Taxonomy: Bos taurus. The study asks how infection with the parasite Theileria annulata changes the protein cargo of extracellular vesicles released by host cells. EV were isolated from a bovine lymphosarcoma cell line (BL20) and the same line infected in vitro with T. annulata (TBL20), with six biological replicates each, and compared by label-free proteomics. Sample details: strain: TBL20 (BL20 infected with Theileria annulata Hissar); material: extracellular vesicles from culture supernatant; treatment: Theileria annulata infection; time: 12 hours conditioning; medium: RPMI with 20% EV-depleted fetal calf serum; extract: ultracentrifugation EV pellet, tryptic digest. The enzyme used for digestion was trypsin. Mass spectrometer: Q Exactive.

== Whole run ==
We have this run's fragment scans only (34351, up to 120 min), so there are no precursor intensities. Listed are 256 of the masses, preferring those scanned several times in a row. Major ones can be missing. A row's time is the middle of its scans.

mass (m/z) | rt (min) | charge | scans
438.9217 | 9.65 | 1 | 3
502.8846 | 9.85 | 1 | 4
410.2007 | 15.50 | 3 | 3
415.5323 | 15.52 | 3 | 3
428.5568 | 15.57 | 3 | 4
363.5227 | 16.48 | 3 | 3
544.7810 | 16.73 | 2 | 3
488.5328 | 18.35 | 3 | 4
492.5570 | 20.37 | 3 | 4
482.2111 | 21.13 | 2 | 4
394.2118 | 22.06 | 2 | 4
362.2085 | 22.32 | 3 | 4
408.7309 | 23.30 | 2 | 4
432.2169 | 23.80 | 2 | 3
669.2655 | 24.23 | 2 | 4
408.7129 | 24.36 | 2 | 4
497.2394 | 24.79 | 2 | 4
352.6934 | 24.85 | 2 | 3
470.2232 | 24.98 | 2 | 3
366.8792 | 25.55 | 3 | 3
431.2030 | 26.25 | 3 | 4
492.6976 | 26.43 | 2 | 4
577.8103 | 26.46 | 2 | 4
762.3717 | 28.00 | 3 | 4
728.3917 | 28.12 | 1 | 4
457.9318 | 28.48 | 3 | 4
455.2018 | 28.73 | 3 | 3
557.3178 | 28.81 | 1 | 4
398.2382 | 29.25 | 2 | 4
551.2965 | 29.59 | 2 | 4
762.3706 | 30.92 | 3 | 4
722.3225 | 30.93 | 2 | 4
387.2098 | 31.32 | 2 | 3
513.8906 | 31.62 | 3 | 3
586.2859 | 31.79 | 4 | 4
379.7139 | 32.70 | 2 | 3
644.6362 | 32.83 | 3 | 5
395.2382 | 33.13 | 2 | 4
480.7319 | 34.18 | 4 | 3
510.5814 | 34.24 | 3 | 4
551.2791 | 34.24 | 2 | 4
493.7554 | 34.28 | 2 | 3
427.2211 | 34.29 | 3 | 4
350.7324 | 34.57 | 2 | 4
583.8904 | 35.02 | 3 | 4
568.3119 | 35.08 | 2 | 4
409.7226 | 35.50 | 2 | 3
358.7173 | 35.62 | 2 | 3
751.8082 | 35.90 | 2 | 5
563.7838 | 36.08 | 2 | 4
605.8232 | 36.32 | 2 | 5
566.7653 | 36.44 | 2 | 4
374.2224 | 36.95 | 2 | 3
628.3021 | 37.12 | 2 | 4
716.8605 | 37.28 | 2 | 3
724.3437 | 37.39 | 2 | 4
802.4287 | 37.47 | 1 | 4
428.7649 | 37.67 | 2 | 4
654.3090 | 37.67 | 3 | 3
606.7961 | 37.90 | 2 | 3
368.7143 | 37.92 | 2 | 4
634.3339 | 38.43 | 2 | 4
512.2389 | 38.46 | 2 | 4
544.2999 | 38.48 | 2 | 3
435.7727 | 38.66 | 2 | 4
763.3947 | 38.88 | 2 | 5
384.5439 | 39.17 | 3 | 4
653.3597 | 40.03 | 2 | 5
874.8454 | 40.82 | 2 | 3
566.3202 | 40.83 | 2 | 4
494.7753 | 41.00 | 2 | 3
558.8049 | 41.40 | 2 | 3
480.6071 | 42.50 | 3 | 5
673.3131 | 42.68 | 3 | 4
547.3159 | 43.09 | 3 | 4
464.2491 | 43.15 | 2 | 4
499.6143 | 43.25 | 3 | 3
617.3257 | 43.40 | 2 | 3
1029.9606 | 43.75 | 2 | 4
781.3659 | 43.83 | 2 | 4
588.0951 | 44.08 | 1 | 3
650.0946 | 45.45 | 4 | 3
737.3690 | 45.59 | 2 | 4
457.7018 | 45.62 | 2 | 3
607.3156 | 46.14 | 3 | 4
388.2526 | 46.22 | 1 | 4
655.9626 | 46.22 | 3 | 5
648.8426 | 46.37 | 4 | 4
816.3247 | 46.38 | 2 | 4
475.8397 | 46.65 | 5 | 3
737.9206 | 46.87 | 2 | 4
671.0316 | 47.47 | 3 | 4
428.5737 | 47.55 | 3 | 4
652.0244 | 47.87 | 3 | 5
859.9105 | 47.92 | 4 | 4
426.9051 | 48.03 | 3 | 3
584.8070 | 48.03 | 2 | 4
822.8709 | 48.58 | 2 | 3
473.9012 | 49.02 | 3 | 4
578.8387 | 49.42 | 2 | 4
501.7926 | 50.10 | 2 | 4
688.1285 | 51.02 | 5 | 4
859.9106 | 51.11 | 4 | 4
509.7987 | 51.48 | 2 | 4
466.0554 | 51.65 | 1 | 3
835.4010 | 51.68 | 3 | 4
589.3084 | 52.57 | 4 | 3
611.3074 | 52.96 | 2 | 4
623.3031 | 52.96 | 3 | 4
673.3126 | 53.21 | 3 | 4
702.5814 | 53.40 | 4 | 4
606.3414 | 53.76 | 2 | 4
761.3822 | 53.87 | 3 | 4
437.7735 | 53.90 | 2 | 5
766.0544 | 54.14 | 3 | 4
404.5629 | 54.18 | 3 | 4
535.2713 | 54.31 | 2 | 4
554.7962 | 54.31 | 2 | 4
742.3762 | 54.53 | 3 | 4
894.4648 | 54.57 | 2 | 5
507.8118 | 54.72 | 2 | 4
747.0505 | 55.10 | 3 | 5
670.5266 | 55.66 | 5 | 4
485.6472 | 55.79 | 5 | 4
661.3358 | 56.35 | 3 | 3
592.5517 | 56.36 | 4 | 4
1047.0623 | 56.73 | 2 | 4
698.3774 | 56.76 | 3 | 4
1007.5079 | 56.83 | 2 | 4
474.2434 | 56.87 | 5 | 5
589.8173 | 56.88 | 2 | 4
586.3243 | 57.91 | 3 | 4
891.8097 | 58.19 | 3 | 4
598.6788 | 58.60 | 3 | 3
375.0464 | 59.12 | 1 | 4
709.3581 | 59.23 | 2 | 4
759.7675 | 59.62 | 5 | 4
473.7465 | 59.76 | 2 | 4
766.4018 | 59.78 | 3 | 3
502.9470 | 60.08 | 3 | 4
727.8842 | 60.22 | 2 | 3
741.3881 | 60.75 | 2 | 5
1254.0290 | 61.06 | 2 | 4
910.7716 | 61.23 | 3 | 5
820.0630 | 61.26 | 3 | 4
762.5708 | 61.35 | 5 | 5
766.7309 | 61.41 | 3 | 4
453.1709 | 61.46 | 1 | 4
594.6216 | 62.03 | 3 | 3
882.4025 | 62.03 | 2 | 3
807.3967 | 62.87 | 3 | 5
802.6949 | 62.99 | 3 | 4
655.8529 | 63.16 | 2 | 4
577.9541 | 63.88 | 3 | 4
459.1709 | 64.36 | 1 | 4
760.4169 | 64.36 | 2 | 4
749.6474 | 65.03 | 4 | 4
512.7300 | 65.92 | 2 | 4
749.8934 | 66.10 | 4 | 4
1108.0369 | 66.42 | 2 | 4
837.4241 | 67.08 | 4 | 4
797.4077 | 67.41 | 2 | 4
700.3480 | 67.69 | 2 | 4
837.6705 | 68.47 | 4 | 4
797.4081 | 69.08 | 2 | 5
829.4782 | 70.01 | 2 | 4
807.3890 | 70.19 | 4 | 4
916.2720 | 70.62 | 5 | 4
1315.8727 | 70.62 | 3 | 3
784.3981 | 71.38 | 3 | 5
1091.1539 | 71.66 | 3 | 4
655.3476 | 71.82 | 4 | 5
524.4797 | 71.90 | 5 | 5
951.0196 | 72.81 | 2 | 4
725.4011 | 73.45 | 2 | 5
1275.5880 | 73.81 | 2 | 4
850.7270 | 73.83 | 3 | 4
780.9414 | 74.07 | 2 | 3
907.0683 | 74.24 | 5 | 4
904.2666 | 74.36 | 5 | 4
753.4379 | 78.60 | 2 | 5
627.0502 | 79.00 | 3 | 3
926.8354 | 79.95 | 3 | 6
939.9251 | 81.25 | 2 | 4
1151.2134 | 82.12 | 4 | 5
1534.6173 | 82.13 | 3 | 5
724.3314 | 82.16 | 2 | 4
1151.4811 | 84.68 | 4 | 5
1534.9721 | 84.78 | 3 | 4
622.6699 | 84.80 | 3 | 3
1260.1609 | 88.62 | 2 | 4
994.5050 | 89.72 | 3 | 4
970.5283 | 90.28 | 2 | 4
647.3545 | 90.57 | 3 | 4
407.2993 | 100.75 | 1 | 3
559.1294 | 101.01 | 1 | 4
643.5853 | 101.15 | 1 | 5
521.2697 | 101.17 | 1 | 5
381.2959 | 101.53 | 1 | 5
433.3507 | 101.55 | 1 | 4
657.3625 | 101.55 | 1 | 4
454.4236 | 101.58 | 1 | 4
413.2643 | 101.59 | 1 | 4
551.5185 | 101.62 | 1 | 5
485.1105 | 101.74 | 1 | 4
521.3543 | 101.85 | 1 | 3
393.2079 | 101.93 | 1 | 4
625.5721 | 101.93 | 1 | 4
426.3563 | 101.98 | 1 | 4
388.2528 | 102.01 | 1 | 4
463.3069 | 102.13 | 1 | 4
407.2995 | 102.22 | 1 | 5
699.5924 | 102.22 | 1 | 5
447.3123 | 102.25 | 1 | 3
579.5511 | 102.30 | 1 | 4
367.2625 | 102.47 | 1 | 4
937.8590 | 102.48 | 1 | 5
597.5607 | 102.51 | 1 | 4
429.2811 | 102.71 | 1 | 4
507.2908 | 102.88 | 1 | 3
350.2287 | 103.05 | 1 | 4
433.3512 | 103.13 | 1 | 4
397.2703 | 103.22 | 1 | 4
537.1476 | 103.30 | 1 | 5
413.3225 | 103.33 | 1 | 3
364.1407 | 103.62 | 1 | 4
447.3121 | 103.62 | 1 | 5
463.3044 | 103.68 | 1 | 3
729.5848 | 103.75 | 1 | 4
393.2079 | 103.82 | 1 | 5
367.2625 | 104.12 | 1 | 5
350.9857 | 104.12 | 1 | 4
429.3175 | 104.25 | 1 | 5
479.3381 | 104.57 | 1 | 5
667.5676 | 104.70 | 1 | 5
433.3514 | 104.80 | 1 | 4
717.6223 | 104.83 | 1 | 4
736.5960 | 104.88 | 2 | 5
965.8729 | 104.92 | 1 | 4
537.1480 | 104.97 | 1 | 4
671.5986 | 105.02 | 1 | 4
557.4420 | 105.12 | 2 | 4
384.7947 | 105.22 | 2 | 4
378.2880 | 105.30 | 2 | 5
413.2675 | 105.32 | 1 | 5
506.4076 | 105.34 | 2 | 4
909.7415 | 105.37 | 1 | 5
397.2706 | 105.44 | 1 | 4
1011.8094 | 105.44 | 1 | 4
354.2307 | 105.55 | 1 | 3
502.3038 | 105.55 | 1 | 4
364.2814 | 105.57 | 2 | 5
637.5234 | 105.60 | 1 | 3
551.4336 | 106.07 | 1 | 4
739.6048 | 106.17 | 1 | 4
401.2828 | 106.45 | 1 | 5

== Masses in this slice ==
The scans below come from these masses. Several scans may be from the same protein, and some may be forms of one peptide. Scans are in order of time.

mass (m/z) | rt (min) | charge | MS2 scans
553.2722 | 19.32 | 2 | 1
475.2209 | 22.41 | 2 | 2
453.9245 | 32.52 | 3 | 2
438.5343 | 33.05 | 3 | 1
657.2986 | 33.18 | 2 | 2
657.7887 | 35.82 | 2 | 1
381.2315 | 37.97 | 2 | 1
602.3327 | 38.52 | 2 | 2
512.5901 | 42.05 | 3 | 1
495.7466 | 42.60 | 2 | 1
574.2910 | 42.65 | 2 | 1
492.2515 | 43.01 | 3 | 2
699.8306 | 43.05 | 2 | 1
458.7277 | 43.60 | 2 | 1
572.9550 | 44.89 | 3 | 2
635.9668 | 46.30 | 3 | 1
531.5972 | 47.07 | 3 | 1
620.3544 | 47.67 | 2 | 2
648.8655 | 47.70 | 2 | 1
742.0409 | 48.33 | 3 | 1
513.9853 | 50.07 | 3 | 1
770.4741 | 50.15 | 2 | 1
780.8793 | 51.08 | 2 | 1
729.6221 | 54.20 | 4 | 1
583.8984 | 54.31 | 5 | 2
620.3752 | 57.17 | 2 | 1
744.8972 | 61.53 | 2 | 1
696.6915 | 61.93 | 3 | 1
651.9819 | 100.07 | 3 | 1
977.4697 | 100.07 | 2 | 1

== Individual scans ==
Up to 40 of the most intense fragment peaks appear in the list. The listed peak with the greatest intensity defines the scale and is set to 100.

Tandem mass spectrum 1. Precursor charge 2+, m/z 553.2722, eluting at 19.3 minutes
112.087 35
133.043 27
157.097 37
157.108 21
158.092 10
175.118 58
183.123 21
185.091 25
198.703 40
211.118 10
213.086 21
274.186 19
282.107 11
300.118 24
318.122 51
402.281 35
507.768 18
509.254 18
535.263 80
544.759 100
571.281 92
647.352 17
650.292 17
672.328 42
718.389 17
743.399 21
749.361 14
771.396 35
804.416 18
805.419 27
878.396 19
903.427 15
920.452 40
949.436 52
Peaks accounted for: 175.118 = y1+ +R; 535.263 = y4+ +TVC[Carbamidomethyl]; 650.292 = y5+ +D; 749.361 = y6+ +V; 878.396 = y7+ +E; 949.436 = y8+ +A; 571.281 = b5+; 672.328 = b6+ +T; 771.396 = b7+ +V; 157.108 = y1-H2O+; 158.092 = y1-NH3+; 318.122 = y2-NH3+; 211.118 = b2-NH3+; 743.399 = a7+; 544.759 = p-NH3++; 112.087 = immonium R-NH3; 133.043 = immonium C(cam)
Likeliest peptide: RAEVDTVC[Carbamidomethyl]R, probability 99%

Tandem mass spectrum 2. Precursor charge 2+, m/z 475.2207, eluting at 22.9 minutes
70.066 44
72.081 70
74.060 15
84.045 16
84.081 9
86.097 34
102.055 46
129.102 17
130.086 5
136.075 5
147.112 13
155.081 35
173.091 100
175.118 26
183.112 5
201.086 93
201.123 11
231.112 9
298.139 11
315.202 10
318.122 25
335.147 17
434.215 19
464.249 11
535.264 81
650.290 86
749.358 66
Against scan 1, this peptide measures about 156.10 Da lighter. Shared peaks include scan 1's y1+, y4+, y5+ and y6+.
Peaks accounted for: 175.118 = y1+ +R; 335.147 = y2+ +C[Carbamidomethyl]; 434.215 = y3+ +V; 535.264 = y4+ +T; 650.290 = y5+ +D; 749.358 = y6+ +V; 201.086 = b2+ +AE; 318.122 = y2-NH3+; 173.091 = a2+; 183.112 = int(TV-H2O); 201.123 = int(TV); 72.081 = immonium V; 74.060 = immonium T; 84.045 = immonium E-H2O; 102.055 = immonium E
Likeliest peptide: AEVDTVC[Carbamidomethyl]R, probability 99%

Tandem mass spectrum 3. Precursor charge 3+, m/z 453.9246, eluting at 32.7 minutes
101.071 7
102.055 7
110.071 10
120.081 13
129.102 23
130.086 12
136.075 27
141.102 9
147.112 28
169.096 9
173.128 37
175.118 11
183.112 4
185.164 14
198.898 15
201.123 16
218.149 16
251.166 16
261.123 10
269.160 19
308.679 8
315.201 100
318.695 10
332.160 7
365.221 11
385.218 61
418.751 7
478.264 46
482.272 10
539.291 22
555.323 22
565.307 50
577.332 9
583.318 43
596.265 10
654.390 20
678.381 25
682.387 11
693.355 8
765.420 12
Peaks accounted for: 147.112 = y1+ +K; 218.149 = y2+ +A; 315.201 = y3+ +P; 478.264 = y4+ +Y; 577.332 = y5+ +V; 678.381 = y6+ +T; 385.218 = b3+ +RVE; 482.272 = b4+ +P; 583.318 = b5+ +T; 682.387 = b6+ +V; 129.102 = y1-H2O+; 130.086 = y1-NH3+; 201.123 = y2-NH3+; 120.081 = b2-NH3++; 565.307 = b5-H2O+; 765.420 = b7-H2O+; 555.323 = a5+; 654.390 = a6+; 141.102 = int(PA-CO); 169.096 = int(PA); 261.123 = int(YP); 332.160 = int(YPA); 102.055 = immonium E; 136.075 = immonium Y
Likeliest peptide: RVEPTVTVYPAK, probability 99%

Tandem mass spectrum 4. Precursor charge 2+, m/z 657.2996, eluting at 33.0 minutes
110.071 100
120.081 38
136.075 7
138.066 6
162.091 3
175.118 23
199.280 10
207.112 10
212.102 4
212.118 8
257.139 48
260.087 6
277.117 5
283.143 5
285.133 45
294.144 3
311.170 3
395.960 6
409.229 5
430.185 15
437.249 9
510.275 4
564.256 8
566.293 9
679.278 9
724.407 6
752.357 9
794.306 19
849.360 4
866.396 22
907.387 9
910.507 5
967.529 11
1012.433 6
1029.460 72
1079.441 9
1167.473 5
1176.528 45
Peaks accounted for: 175.118 = y1+ +R; 437.249 = y3+ +YV; 566.293 = y4+ +E; 752.357 = y6+ +GE; 866.396 = y7+ +N; 1029.460 = y8+ +Y; 1176.528 = y9+ +F; 285.133 = b2+ +HF; 1012.433 = y8-NH3+; 430.185 = b3-H2O+; 257.139 = a2+; 110.071 = immonium H; 120.081 = immonium F; 136.075 = immonium Y
Likeliest peptide: HFYNGEEYVR, probability 99%
Probable second peptide in the scan: NPVLQQDAHGSVTITPHR (3+, m/z 657.34): 212.102 = b2+; 311.170 = b3+; 409.229 = y3+; 510.275 = y4+; 724.407 = y6+; 910.507 = y8+; 967.529 = y9+

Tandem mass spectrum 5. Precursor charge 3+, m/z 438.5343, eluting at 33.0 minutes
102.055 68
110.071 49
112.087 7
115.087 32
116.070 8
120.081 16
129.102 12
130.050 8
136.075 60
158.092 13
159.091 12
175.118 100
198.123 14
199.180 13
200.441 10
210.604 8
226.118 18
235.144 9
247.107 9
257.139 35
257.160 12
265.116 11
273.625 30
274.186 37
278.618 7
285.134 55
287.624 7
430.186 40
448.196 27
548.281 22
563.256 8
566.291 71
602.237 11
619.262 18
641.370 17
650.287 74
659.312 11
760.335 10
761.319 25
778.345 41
The same neutral mass as scan 4, at another charge and at about the same time. The peaks in common include scan 4's b2+, y1+ and y4+.
Peaks accounted for: 175.118 = y1+ +R; 274.186 = y2+ +V; 566.291 = y4+ +EY; 285.134 = b2+ +HF; 448.196 = b3+ +Y; 619.262 = b5+ +NG; 158.092 = y1-NH3+; 257.160 = y2-NH3+; 548.281 = y4-H2O+; 430.186 = b3-H2O+; 602.237 = b5-NH3+; 257.139 = a2+; 102.055 = immonium E; 110.071 = immonium H; 112.087 = immonium R-NH3; 120.081 = immonium F; 136.075 = immonium Y
Likeliest peptide: HFYNGEEYVR, probability 99%

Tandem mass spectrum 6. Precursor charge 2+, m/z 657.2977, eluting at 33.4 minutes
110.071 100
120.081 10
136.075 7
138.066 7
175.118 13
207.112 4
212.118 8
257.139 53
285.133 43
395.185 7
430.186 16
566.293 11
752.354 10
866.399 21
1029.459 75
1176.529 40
The same neutral mass as scan 5, in a different charge state and at about the same time. Shared peaks include that scan's b2+, y1+ and y4+.
Peaks accounted for: 175.118 = y1+ +R; 566.293 = y4+ +EYV; 752.354 = y6+ +GE; 866.399 = y7+ +N; 1029.459 = y8+ +Y; 1176.529 = y9+ +F; 285.133 = b2+ +HF; 430.186 = b3-H2O+; 257.139 = a2+; 110.071 = immonium H; 120.081 = immonium F; 136.075 = immonium Y
Likeliest peptide: HFYNGEEYVR, probability 99%

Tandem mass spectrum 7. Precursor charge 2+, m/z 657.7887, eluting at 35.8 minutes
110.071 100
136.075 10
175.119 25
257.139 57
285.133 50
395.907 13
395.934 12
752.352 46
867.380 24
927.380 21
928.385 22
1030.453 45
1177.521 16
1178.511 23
Compared with scan 4, the neutral mass is about 0.98 Da heavier. Recurring here: that scan's b2+, y1+ and y6+. Moved by the same mass: that scan's y7+ to 867.380, y8+ to 1030.453, y9+ to 1177.521.
Peaks accounted for: 175.119 = y1+ +R; 752.352 = y6+; 867.380 = y7+ +N[Deamidated]; 1030.453 = y8+ +Y; 1177.521 = y9+ +F; 285.133 = b2+ +HF; 257.139 = a2+; 110.071 = immonium H; 136.075 = immonium Y
Likeliest peptide: HFYN[Deamidated]GEEYVR, probability 98%

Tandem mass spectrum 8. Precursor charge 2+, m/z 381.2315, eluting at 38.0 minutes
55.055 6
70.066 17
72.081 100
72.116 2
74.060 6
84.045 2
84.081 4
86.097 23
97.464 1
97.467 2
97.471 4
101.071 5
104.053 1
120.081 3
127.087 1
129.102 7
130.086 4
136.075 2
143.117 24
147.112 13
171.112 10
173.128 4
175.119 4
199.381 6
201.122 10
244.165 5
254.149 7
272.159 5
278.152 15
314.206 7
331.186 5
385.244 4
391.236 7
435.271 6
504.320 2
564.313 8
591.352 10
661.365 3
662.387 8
Peaks accounted for: 147.112 = y1+ +K; 278.152 = y2+ +M; 391.236 = y3+ +L; 504.320 = y4+ +L; 591.352 = y5+ +S; 662.387 = y6+ +A; 171.112 = b2+ +VA; 129.102 = y1-H2O+; 130.086 = y1-NH3+; 143.117 = a2+; 173.128 = int(SL-CO); 201.122 = int(SL); 254.149 = int(ASL-H2O); 272.159 = int(ASL); 314.206 = int(SLL); 385.244 = int(ASLL); 72.081 = immonium V; 84.081 = immonium K-NH3; 86.097 = immonium L/I; 104.053 = immonium M
Likeliest peptide: VASLLMK, probability 99%

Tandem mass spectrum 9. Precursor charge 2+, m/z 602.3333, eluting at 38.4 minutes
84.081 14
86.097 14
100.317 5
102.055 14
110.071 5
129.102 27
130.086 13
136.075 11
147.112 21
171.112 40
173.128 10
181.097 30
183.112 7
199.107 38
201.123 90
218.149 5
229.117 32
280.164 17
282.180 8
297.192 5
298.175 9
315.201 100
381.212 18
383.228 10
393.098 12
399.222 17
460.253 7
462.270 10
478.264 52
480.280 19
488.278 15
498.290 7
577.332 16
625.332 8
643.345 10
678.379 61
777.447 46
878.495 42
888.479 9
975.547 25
Against scan 3, the neutral mass is about 156.10 Da lighter. Recurring here: that scan's y1+, y2+, y3+, y4+, y5+ and y6+. Moved by the same mass: scan 3's b3+ to 229.117 (b2+ here).
Peaks accounted for: 147.112 = y1+ +K; 218.149 = y2+ +A; 315.201 = y3+ +P; 478.264 = y4+ +Y; 577.332 = y5+ +V; 678.379 = y6+ +T; 777.447 = y7+ +V; 878.495 = y8+ +T; 975.547 = y9+ +P; 488.278 = y9++; 229.117 = b2+ +VE; 129.102 = y1-H2O+; 130.086 = y1-NH3+; 297.192 = y3-H2O+; 460.253 = y4-H2O+; 201.123 = a2+; 298.175 = a3+; 171.112 = int(PT-CO); 181.097 = int(PT-H2O); 199.107 = int(PT); 399.222 = int(PTVT); 498.290 = int(PTVTV); 84.081 = immonium K-NH3; 102.055 = immonium E; 136.075 = immonium Y
Likeliest peptide: VEPTVTVYPAK, probability 99%

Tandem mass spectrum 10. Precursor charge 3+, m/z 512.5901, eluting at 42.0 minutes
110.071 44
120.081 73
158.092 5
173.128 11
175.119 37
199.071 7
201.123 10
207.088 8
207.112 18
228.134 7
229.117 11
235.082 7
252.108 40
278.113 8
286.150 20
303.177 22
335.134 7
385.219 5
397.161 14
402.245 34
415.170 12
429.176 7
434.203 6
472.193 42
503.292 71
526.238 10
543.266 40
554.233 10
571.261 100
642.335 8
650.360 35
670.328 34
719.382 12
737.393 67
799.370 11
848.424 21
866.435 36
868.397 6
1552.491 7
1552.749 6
Peaks accounted for: 175.119 = y1+ +R; 303.177 = y2+ +Q; 402.245 = y3+ +V; 503.292 = y4+ +T; 650.360 = y5+ +F; 737.393 = y6+ +S; 866.435 = y7+ +E; 252.108 = b2+ +HN; 415.170 = b3+ +Y; 472.193 = b4+ +G; 571.261 = b5+ +V; 670.328 = b6+ +V; 799.370 = b7+ +E; 158.092 = y1-NH3+; 286.150 = y2-NH3+; 385.219 = y3-NH3+; 719.382 = y6-H2O+; 848.424 = y7-H2O+; 235.082 = b2-NH3+; 397.161 = b3-H2O+; 554.233 = b5-NH3+; 868.397 = b8-H2O+; 543.266 = a5+; 642.335 = a6+; 173.128 = int(TV-CO); 201.123 = int(TV); 228.134 = int(VQ); 229.117 = int(VE); 278.113 = int(NY); 335.134 = int(NYG); 434.203 = int(NYGV); 110.071 = immonium H; 120.081 = immonium F
Likeliest peptide: HNYGVVESFTVQR, probability 99%

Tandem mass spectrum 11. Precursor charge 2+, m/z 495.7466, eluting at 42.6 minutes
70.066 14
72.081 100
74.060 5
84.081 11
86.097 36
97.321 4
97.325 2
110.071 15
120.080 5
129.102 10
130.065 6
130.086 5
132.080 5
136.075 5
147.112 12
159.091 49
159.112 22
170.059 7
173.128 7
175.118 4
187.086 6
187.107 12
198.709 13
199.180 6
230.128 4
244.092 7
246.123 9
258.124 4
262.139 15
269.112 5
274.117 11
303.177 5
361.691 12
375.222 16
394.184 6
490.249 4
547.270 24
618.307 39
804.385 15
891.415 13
Peaks accounted for: 147.112 = y1+ +K; 262.139 = y2+ +D; 375.222 = y3+ +L; 490.249 = y4+ +D; 547.270 = y5+ +G; 618.307 = y6+ +A; 804.385 = y7+ +W; 891.415 = y8+ +S; 187.107 = b2+ +VS; 129.102 = y1-H2O+; 130.086 = y1-NH3+; 394.184 = y7-NH3++; 159.112 = a2+; 230.128 = int(WA-CO); 244.092 = int(AGD); 246.123 = int(SW-CO); 258.124 = int(WA); 274.117 = int(SW); 72.081 = immonium V; 84.081 = immonium K-NH3; 86.097 = immonium L/I; 159.091 = immonium W
Likeliest peptide: VSWAGDLDK, probability 99%

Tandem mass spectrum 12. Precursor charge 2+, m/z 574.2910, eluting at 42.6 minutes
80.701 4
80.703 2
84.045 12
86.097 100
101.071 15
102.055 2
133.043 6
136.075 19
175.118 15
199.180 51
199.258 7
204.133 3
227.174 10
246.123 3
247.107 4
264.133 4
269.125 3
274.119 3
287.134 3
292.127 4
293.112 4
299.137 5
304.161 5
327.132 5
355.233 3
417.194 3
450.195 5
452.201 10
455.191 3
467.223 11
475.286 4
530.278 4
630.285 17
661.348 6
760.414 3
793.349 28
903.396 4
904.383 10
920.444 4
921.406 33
Peaks accounted for: 175.118 = y1+ +R; 304.161 = y2+ +E; 467.223 = y3+ +Y; 630.285 = y4+ +Y; 793.349 = y5+ +Y; 921.406 = y6+ +Q; 227.174 = b2+ +LI; 355.233 = b3+ +Q; 287.134 = y2-NH3+; 450.195 = y3-NH3+; 903.396 = y6-H2O+; 904.383 = y6-NH3+; 452.201 = y6-H2O++; 199.180 = a2+; 264.133 = int(QY-CO); 292.127 = int(QY); 293.112 = int(YE); 299.137 = int(YY-CO); 327.132 = int(YY); 455.191 = int(QYY); 84.045 = immonium E-H2O; 86.097 = immonium L/I; 101.071 = immonium Q; 102.055 = immonium E; 136.075 = immonium Y
Likeliest peptide: LIQYYYER, probability 99%

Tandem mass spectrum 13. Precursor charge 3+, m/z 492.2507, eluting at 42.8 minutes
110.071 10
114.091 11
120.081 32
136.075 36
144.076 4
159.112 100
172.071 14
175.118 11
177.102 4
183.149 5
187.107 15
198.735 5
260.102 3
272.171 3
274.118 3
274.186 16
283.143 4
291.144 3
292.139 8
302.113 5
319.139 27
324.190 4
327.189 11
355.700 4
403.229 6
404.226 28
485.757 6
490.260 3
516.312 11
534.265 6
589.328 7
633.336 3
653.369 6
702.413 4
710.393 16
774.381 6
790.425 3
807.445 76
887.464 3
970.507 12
Peaks accounted for: 175.118 = y1+ +R; 274.186 = y2+ +V; 403.229 = y3+ +E; 516.312 = y4+ +I; 653.369 = y5+ +H; 327.189 = y5++; 710.393 = y6+ +G; 355.700 = y6++; 807.445 = y7+ +P; 404.226 = y7++; 970.507 = y8+ +Y; 485.757 = y8++; 187.107 = b2+ +SV; 790.425 = y7-NH3+; 283.143 = b3-H2O+; 159.112 = a2+; 144.076 = int(NG-CO); 172.071 = int(NG); 292.139 = int(PGH); 319.139 = int(NGF); 534.265 = int(PGHIE); 633.336 = int(PGHIEV); 110.071 = immonium H; 120.081 = immonium F; 136.075 = immonium Y
Likeliest peptide: SVNGFYPGHIEVR, probability 99%

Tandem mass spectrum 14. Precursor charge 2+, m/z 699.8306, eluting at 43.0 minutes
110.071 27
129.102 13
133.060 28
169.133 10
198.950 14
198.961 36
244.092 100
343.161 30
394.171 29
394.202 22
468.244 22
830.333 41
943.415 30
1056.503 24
Peaks accounted for: 468.244 = y4+; 830.333 = y7+ +SC[Carbamidomethyl]D; 943.415 = y8+ +I; 1056.503 = y9+ +L; 244.092 = b2+ +DQ; 343.161 = b3+ +V; 129.102 = y1-H2O+
Likeliest peptide: DQVLISC[Carbamidomethyl]DTGYK, probability 90%

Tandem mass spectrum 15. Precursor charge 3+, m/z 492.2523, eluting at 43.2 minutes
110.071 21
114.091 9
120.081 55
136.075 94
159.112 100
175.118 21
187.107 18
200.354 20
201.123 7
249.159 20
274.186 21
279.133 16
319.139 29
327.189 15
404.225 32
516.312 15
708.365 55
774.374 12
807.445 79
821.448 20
Same precursor as scan 13 and at about the same time. Recurring here: that scan's b2+, y1+, y2+, y4+, y5++, y7+ and y7++.
Peaks accounted for: 175.118 = y1+ +R; 274.186 = y2+ +V; 516.312 = y4+ +IE; 327.189 = y5++ +H; 807.445 = y7+ +PG; 404.225 = y7++; 187.107 = b2+ +SV; 159.112 = a2+; 319.139 = int(NGF); 110.071 = immonium H; 120.081 = immonium F; 136.075 = immonium Y
Likeliest peptide: SVNGFYPGHIEVR, probability 99%

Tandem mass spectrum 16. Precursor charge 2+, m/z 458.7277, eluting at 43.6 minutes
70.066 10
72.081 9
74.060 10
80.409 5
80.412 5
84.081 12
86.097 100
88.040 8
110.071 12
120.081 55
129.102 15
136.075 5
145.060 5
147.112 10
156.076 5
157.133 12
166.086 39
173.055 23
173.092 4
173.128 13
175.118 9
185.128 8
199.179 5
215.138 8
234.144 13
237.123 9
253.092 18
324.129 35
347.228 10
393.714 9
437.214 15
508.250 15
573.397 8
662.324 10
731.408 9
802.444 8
Peaks accounted for: 166.086 = y1+ +F; 237.123 = y2+ +A; 253.092 = b2+ +DH; 324.129 = b3+ +A; 437.214 = b4+ +I; 508.250 = b5+ +A; 662.324 = b7-H2O+; 88.040 = a1+; 157.133 = int(AI-CO); 173.092 = int(AT); 185.128 = int(AI); 74.060 = immonium T; 86.097 = immonium L/I; 110.071 = immonium H; 120.081 = immonium F
Likeliest peptide: DHAIAATAF, probability 99%

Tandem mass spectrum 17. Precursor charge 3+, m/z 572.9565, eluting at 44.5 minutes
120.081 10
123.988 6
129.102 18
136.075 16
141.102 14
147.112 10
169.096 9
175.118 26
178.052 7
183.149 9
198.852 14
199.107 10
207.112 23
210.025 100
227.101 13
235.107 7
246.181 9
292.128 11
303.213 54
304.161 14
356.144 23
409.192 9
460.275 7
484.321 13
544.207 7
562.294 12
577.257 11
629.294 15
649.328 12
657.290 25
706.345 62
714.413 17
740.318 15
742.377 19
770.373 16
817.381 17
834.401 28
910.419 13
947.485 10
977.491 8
Peaks accounted for: 175.118 = y1+ +R; 303.213 = y2+ +K; 562.294 = y5+ +SGD; 649.328 = y6+ +S; 706.345 = y7+ +G; 834.401 = y8+ +Q; 947.485 = y9+ +L; 657.290 = b6+; 770.373 = b7+ +L; 817.381 = y8-NH3+; 409.192 = y8-NH3++; 183.149 = a2+; 629.294 = a6+; 742.377 = a7+; 356.144 = int(PEE); 544.207 = int(PEEMG)
Likeliest peptide: LPEEMGLLQGSSGDKR, probability 99%

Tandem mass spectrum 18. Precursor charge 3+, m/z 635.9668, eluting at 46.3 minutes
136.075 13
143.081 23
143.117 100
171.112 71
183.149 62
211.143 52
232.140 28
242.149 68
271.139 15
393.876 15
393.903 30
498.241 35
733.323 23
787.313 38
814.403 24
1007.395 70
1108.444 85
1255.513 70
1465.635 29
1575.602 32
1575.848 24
Peaks accounted for: 232.140 = y2+ +GR; 498.241 = y4+ +HE; 787.313 = y6+ +C[Carbamidomethyl]E; 1007.395 = y8+ +GY; 1108.444 = y9+ +T; 1255.513 = y10+ +F; 1465.635 = y12+ +PL; 733.323 = y12++; 171.112 = b2+ +GI; 242.149 = b3+ +A; 143.117 = a2+; 143.081 = int(AA); 183.149 = int(PL-CO); 211.143 = int(PL); 271.139 = int(AAQ); 136.075 = immonium Y
Likeliest peptide: GIAAQPLFTGYC[Carbamidomethyl]EHEGR, probability 99%

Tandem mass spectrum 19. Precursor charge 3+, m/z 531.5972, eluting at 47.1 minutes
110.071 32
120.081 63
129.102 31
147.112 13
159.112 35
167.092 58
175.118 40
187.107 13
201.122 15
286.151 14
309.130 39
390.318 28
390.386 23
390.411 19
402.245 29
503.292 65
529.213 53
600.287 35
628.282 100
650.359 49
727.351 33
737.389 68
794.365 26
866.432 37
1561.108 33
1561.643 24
Peaks accounted for: 175.118 = y1+ +R; 402.245 = y3+ +VQ; 503.292 = y4+ +T; 650.359 = y5+ +F; 737.389 = y6+ +S; 866.432 = y7+ +E; 309.130 = b2+ +[Carbamidomethyl]-HN; 529.213 = b4+ +YG; 628.282 = b5+ +V; 727.351 = b6+ +V; 286.151 = y2-NH3+; 167.092 = a1+; 600.287 = a5+; 201.122 = int(TV); 110.071 = immonium H; 120.081 = immonium F
Likeliest peptide: [Carbamidomethyl]-HNYGVVESFTVQR, probability 45%; alternatively H[Carbamidomethyl]NYGVVESFTVQR, probability 25%
The site of the modification is ambiguous.

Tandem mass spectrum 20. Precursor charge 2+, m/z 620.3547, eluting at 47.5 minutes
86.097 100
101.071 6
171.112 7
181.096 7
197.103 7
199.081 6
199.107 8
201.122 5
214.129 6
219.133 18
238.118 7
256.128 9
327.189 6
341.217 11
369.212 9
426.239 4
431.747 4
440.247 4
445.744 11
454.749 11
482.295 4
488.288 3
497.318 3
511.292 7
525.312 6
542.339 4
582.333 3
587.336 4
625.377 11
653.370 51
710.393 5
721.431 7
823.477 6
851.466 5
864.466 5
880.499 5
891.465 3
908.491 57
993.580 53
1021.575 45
Peaks accounted for: 219.133 = y2+ +LS; 587.336 = y6+; 214.129 = b2+ +GR; 525.312 = b5+ +PTL; 653.370 = b6+ +Q; 327.189 = b6++; 851.466 = b8+ +PT; 426.239 = b8++; 908.491 = b9+ +G; 454.749 = b9++; 1021.575 = b10+ +L; 511.292 = b10++; 201.122 = y2-H2O+; 197.103 = b2-NH3+; 891.465 = b9-NH3+; 445.744 = b9-H2O++; 497.318 = a5+; 625.377 = a6+; 823.477 = a8+; 880.499 = a9+; 993.580 = a10+; 171.112 = int(GL); 181.096 = int(PT-H2O); 199.107 = int(PT); 238.118 = int(PTG-H2O); 256.128 = int(PTG); 369.212 = int(PTGL); 440.247 = int(PTLQ); 482.295 = int(PTGLL); 86.097 = immonium L/I; 101.071 = immonium Q
Likeliest peptide: GRPTLQPTGLLS, probability 99%

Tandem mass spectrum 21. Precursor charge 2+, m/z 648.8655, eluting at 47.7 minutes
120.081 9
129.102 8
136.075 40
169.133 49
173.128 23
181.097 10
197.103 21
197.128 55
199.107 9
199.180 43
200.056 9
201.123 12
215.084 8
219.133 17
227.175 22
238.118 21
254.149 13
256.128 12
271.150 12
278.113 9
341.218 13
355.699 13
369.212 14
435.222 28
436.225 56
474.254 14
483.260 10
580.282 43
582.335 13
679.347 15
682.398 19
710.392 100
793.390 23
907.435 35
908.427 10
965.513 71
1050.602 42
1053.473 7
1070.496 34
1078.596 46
Peaks accounted for: 219.133 = y2+ +LS; 271.150 = b2+ +[Carbamidomethyl]-GR; 582.335 = b5+ +PTL; 710.392 = b6+ +Q; 355.699 = b6++; 965.513 = b9+ +PTG; 483.260 = b9++; 1078.596 = b10+ +L; 201.123 = y2-H2O+; 474.254 = b9-H2O++; 682.398 = a6+; 1050.602 = a10+; 238.118 = int(PTG-H2O); 256.128 = int(PTG); 369.212 = int(PTGL)
Likeliest peptide: [Carbamidomethyl]-GRPTLQPTGLLS, probability 30%

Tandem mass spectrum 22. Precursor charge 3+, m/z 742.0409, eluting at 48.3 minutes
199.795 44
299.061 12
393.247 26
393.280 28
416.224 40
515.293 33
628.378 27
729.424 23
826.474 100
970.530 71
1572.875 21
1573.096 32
Peaks accounted for: 416.224 = y4+; 515.293 = y5+ +V; 628.378 = y6+ +I; 729.424 = y7+ +T; 826.474 = y8+ +P; 970.530 = y10+ +GS
Likeliest peptide: TTVTTTMSSSSGLGSPTIVGSPR, probability 90%

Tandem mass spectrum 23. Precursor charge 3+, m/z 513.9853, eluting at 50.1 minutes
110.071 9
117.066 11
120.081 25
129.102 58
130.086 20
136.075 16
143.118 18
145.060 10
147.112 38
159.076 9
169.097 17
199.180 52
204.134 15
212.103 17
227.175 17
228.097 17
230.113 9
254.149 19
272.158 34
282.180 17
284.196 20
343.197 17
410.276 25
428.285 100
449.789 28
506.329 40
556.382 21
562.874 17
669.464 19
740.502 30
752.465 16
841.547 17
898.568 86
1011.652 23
Peaks accounted for: 147.112 = y1+ +K; 428.285 = y4+ +PAL; 556.382 = y5+ +K; 669.464 = y6+ +L; 740.502 = y7+ +A; 841.547 = y8+ +T; 898.568 = y9+ +G; 449.789 = y9++; 1011.652 = y10+ +I; 506.329 = y10++; 562.874 = y11++ +I; 145.060 = b2+ +GS; 129.102 = y1-H2O+; 130.086 = y1-NH3+; 410.276 = y4-H2O+; 228.097 = b3-H2O+; 117.066 = a2+; 159.076 = int(TG); 169.097 = int(PA); 199.180 = int(LI-CO); 212.103 = int(GTA-H2O); 227.175 = int(LI); 230.113 = int(GTA); 254.149 = int(TGL-H2O); 272.158 = int(TGL); 282.180 = int(PAL); 284.196 = int(GLI); 343.197 = int(IGTA)
Likeliest peptide: GSTGLIIGTALKPALK, probability 99%

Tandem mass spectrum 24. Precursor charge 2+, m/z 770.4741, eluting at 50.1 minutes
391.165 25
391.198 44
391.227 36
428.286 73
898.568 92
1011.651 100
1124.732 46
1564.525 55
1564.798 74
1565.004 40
Same neutral mass as scan 23, in a different charge state and at about the same time. Shared peaks include scan 23's y4+, y9+ and y10+.
Peaks accounted for: 428.286 = y4+; 898.568 = y9+; 1011.651 = y10+ +I; 1124.732 = y11+ +I
Likeliest peptide: GSTGLIIGTALKPALK, probability 90%

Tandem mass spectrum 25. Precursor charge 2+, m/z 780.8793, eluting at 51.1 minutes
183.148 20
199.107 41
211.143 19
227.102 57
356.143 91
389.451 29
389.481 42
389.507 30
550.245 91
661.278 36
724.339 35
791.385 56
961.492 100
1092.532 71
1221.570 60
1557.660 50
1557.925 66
Peaks accounted for: 550.245 = y6+; 791.385 = y8+ +LQ; 961.492 = y10+ +GL; 1092.532 = y11+ +M; 1221.570 = y12+ +E; 724.339 = y14++ +PE; 211.143 = b2+ +LP; 661.278 = y7-NH3+; 183.148 = a2+; 199.107 = int(PE-CO); 227.102 = int(PE); 356.143 = int(PEE)
Likeliest peptide: LPEEMGLLQGSSGDK, probability 99%

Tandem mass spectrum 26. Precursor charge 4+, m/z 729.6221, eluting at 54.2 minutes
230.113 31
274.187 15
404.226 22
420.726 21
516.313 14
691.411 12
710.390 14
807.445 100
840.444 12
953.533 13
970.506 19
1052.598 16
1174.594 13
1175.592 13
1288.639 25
Against scan 15, the neutral mass is about 1440.72 Da heavier. Shared peaks include scan 15's y2+, y4+, y7+ and y7++.
Peaks accounted for: 274.187 = y2+ +VR; 516.313 = y4+ +IE; 710.390 = y6+ +GH; 807.445 = y7+ +P; 404.226 = y7++; 970.506 = y8+ +Y; 1174.594 = y10+ +GF; 1288.639 = y11+ +N; 230.113 = b2+ +TQ; 1175.592 = y10+ 13C
Likeliest peptide: TQPLQHHNLLVC[Carbamidomethyl]SVNGFYPGHIEVR, probability 90%

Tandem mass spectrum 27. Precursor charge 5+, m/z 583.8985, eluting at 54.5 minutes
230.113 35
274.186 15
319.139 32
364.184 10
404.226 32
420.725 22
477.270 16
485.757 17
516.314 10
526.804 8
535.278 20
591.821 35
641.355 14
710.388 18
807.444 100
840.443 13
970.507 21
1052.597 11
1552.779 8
Same neutral mass as scan 26, at another charge and at about the same time. Shared peaks include scan 26's b2+, y2+, y4+, y6+, y7+, y7++ and y8+.
Peaks accounted for: 274.186 = y2+ +VR; 516.314 = y4+ +IE; 710.388 = y6+ +GH; 807.444 = y7+ +P; 404.226 = y7++; 970.507 = y8+ +Y; 485.757 = y8++; 230.113 = b2+ +TQ; 535.278 = b9++; 591.821 = b10++ +L; 641.355 = b11++ +V; 319.139 = int(NGF)
Likeliest peptide: TQPLQHHNLLVC[Carbamidomethyl]SVNGFYPGHIEVR, probability 90%

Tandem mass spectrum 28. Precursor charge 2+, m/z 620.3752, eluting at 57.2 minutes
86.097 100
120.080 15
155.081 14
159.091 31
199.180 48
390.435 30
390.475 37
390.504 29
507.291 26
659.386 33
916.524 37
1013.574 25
Peaks accounted for: 659.386 = y5+; 916.524 = y8+ +GTV; 1013.574 = y9+ +P; 507.291 = y9++; 199.180 = a2+; 155.081 = int(PG); 86.097 = immonium L/I; 159.091 = immonium W
Likeliest peptide: LLPGTVVQVWK, probability 85%

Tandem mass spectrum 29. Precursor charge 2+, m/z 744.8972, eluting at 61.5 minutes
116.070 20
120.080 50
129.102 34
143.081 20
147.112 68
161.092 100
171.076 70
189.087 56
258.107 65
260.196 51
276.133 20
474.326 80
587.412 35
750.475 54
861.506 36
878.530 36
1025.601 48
Peaks accounted for: 147.112 = y1+ +K; 260.196 = y2+ +L; 474.326 = y4+ +TL; 587.412 = y5+ +I; 750.475 = y6+ +Y; 878.530 = y7+ +Q; 1025.601 = y8+ +F; 189.087 = b2+ +TS; 129.102 = y1-H2O+; 861.506 = y7-NH3+; 171.076 = b2-H2O+; 258.107 = b3-H2O+; 161.092 = a2+; 276.133 = int(FQ); 120.080 = immonium F
Likeliest peptide: TSSSTFQYITLLK, probability 99%

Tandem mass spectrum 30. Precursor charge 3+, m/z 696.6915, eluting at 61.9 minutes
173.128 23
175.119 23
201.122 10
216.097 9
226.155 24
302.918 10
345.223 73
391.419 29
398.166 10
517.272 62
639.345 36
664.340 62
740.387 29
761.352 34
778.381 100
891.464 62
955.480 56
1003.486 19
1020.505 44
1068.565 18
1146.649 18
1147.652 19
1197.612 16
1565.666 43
Peaks accounted for: -
Likeliest peptide: no confident match

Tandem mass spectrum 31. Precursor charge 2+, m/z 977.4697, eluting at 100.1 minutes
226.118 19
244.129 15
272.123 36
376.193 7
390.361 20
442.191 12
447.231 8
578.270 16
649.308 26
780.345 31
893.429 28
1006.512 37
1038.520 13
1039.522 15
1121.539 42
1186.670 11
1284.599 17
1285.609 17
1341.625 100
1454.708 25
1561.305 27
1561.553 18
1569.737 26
Peaks accounted for: 376.193 = y4+; 447.231 = y5+ +A; 578.270 = y6+ +M; 649.308 = y7+ +A; 780.345 = y8+ +M; 893.429 = y9+ +L; 1006.512 = y10+ +L; 1121.539 = y11+ +D; 1284.599 = y12+ +Y; 1341.625 = y13+ +G; 1454.708 = y14+ +L; 1569.737 = y15+ +D; 272.123 = b3+ +DGV; 244.129 = a3+; 1285.609 = y12+ 13C
Likeliest peptide: DGVIDLGYDLLMAMAGGSR, probability 99%

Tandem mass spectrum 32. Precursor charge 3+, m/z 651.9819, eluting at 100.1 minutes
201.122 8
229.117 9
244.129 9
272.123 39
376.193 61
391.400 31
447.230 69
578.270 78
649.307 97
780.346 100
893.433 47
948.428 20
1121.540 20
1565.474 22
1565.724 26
Same neutral mass as scan 31, in a different charge state and at about the same time. Shared peaks include that scan's b3+, y4+, y5+, y6+, y7+, y8+, y9+ and y11+.
Peaks accounted for: 376.193 = y4+; 447.230 = y5+ +A; 578.270 = y6+ +M; 649.307 = y7+ +A; 780.346 = y8+ +M; 893.433 = y9+ +L; 1121.540 = y11+ +DL; 272.123 = b3+ +DGV; 948.428 = b9+; 244.129 = a3+; 201.122 = int(ID-CO); 229.117 = int(ID)
Likeliest peptide: DGVIDLGYDLLMAMAGGSR, probability 99%

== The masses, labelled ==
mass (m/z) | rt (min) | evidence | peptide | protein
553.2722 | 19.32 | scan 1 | RAEVDTVC[Carbamidomethyl]R | a variant or close relative of BoLA-DRB3
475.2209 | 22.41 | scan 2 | AEVDTVC[Carbamidomethyl]R | a variant or close relative of BoLA-DRB3
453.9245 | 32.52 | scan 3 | RVEPTVTVYPAK | BoLA-DRB3
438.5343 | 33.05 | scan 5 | HFYNGEEYVR | a variant or close relative of BoLA-DRB3
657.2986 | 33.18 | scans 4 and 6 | HFYNGEEYVR | a variant or close relative of BoLA-DRB3
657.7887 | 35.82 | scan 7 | HFYN[Deamidated]GEEYVR | a variant or close relative of BoLA-DRB3
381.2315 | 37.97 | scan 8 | VASLLMK | HPRT1
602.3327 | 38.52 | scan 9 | VEPTVTVYPAK | BoLA-DRB3
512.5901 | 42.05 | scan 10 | HNYGVVESFTVQR | a variant or close relative of BoLA-DRB3
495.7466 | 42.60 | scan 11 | VSWAGDLDK | MPZL1
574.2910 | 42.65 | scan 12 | LIQYYYER | APOF
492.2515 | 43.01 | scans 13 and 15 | SVNGFYPGHIEVR | BoLA-DRB3
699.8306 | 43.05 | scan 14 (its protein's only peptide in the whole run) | DQVLISC[Carbamidomethyl]DTGYK | MASP1 (rests on one peptide)
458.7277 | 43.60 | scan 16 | DHAIAATAF | MYADM
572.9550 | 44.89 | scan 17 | LPEEMGLLQGSSGDKR | MCAM
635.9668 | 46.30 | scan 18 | GIAAQPLFTGYC[Carbamidomethyl]EHEGR | HEXB
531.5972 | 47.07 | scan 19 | [Carbamidomethyl]-HNYGVVESFTVQR (only a guess) | a variant or close relative of BoLA-DRB3, if the peptide is right
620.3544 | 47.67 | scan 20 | GRPTLQPTGLLS | BoLA-DRB3
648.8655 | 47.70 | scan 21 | [Carbamidomethyl]-GRPTLQPTGLLS (only a guess) | BoLA-DRB3, if the peptide is right
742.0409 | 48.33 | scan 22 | TTVTTTMSSSSGLGSPTIVGSPR | MYADM
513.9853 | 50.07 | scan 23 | GSTGLIIGTALKPALK | APOF
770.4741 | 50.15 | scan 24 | GSTGLIIGTALKPALK | APOF
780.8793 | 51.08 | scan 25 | LPEEMGLLQGSSGDK | MCAM
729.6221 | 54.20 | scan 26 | TQPLQHHNLLVC[Carbamidomethyl]SVNGFYPGHIEVR | BoLA-DRB3
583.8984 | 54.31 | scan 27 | TQPLQHHNLLVC[Carbamidomethyl]SVNGFYPGHIEVR | BoLA-DRB3
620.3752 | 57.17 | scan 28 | LLPGTVVQVWK | HEXB
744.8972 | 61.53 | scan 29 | TSSSTFQYITLLK | FGB
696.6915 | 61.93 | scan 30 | unknown | -
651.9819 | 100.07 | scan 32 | DGVIDLGYDLLMAMAGGSR | APOF
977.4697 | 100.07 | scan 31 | DGVIDLGYDLLMAMAGGSR | APOF

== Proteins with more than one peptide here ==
- Scans 1, 2, 3, 4, 5, 6, 7, 9, 10, 13, 15, 20, 26 and 27: 9 peptides of MHC class II antigen (BoLA-DRB3, Q8MGW7) or of its close relatives. Scans 19 and 21 may belong here too.
- Scans 12, 23, 24, 31 and 32: 3 peptides of Apolipoprotein F (APOF, A0ABZ3NNH3). These scans cover residues 239-273 and 279-286 of its 348 residues.
- Scans 16 and 22: 2 peptides of Myeloid associated differentiation marker (MYADM, A0AAA9S5X2). These scans cover residues 8-30 and 135-143 of its 344 residues.
- Scans 17 and 25: 2 peptides of Melanoma cell adhesion molecule (MCAM, O19129). These scans cover residues 57-72 of its 86 residues.
- Scans 18 and 28: 2 peptides of Beta-hexosaminidase (HEXB, H7BWW2). These scans cover residues 395-405 and 520-536 of its 537 residues.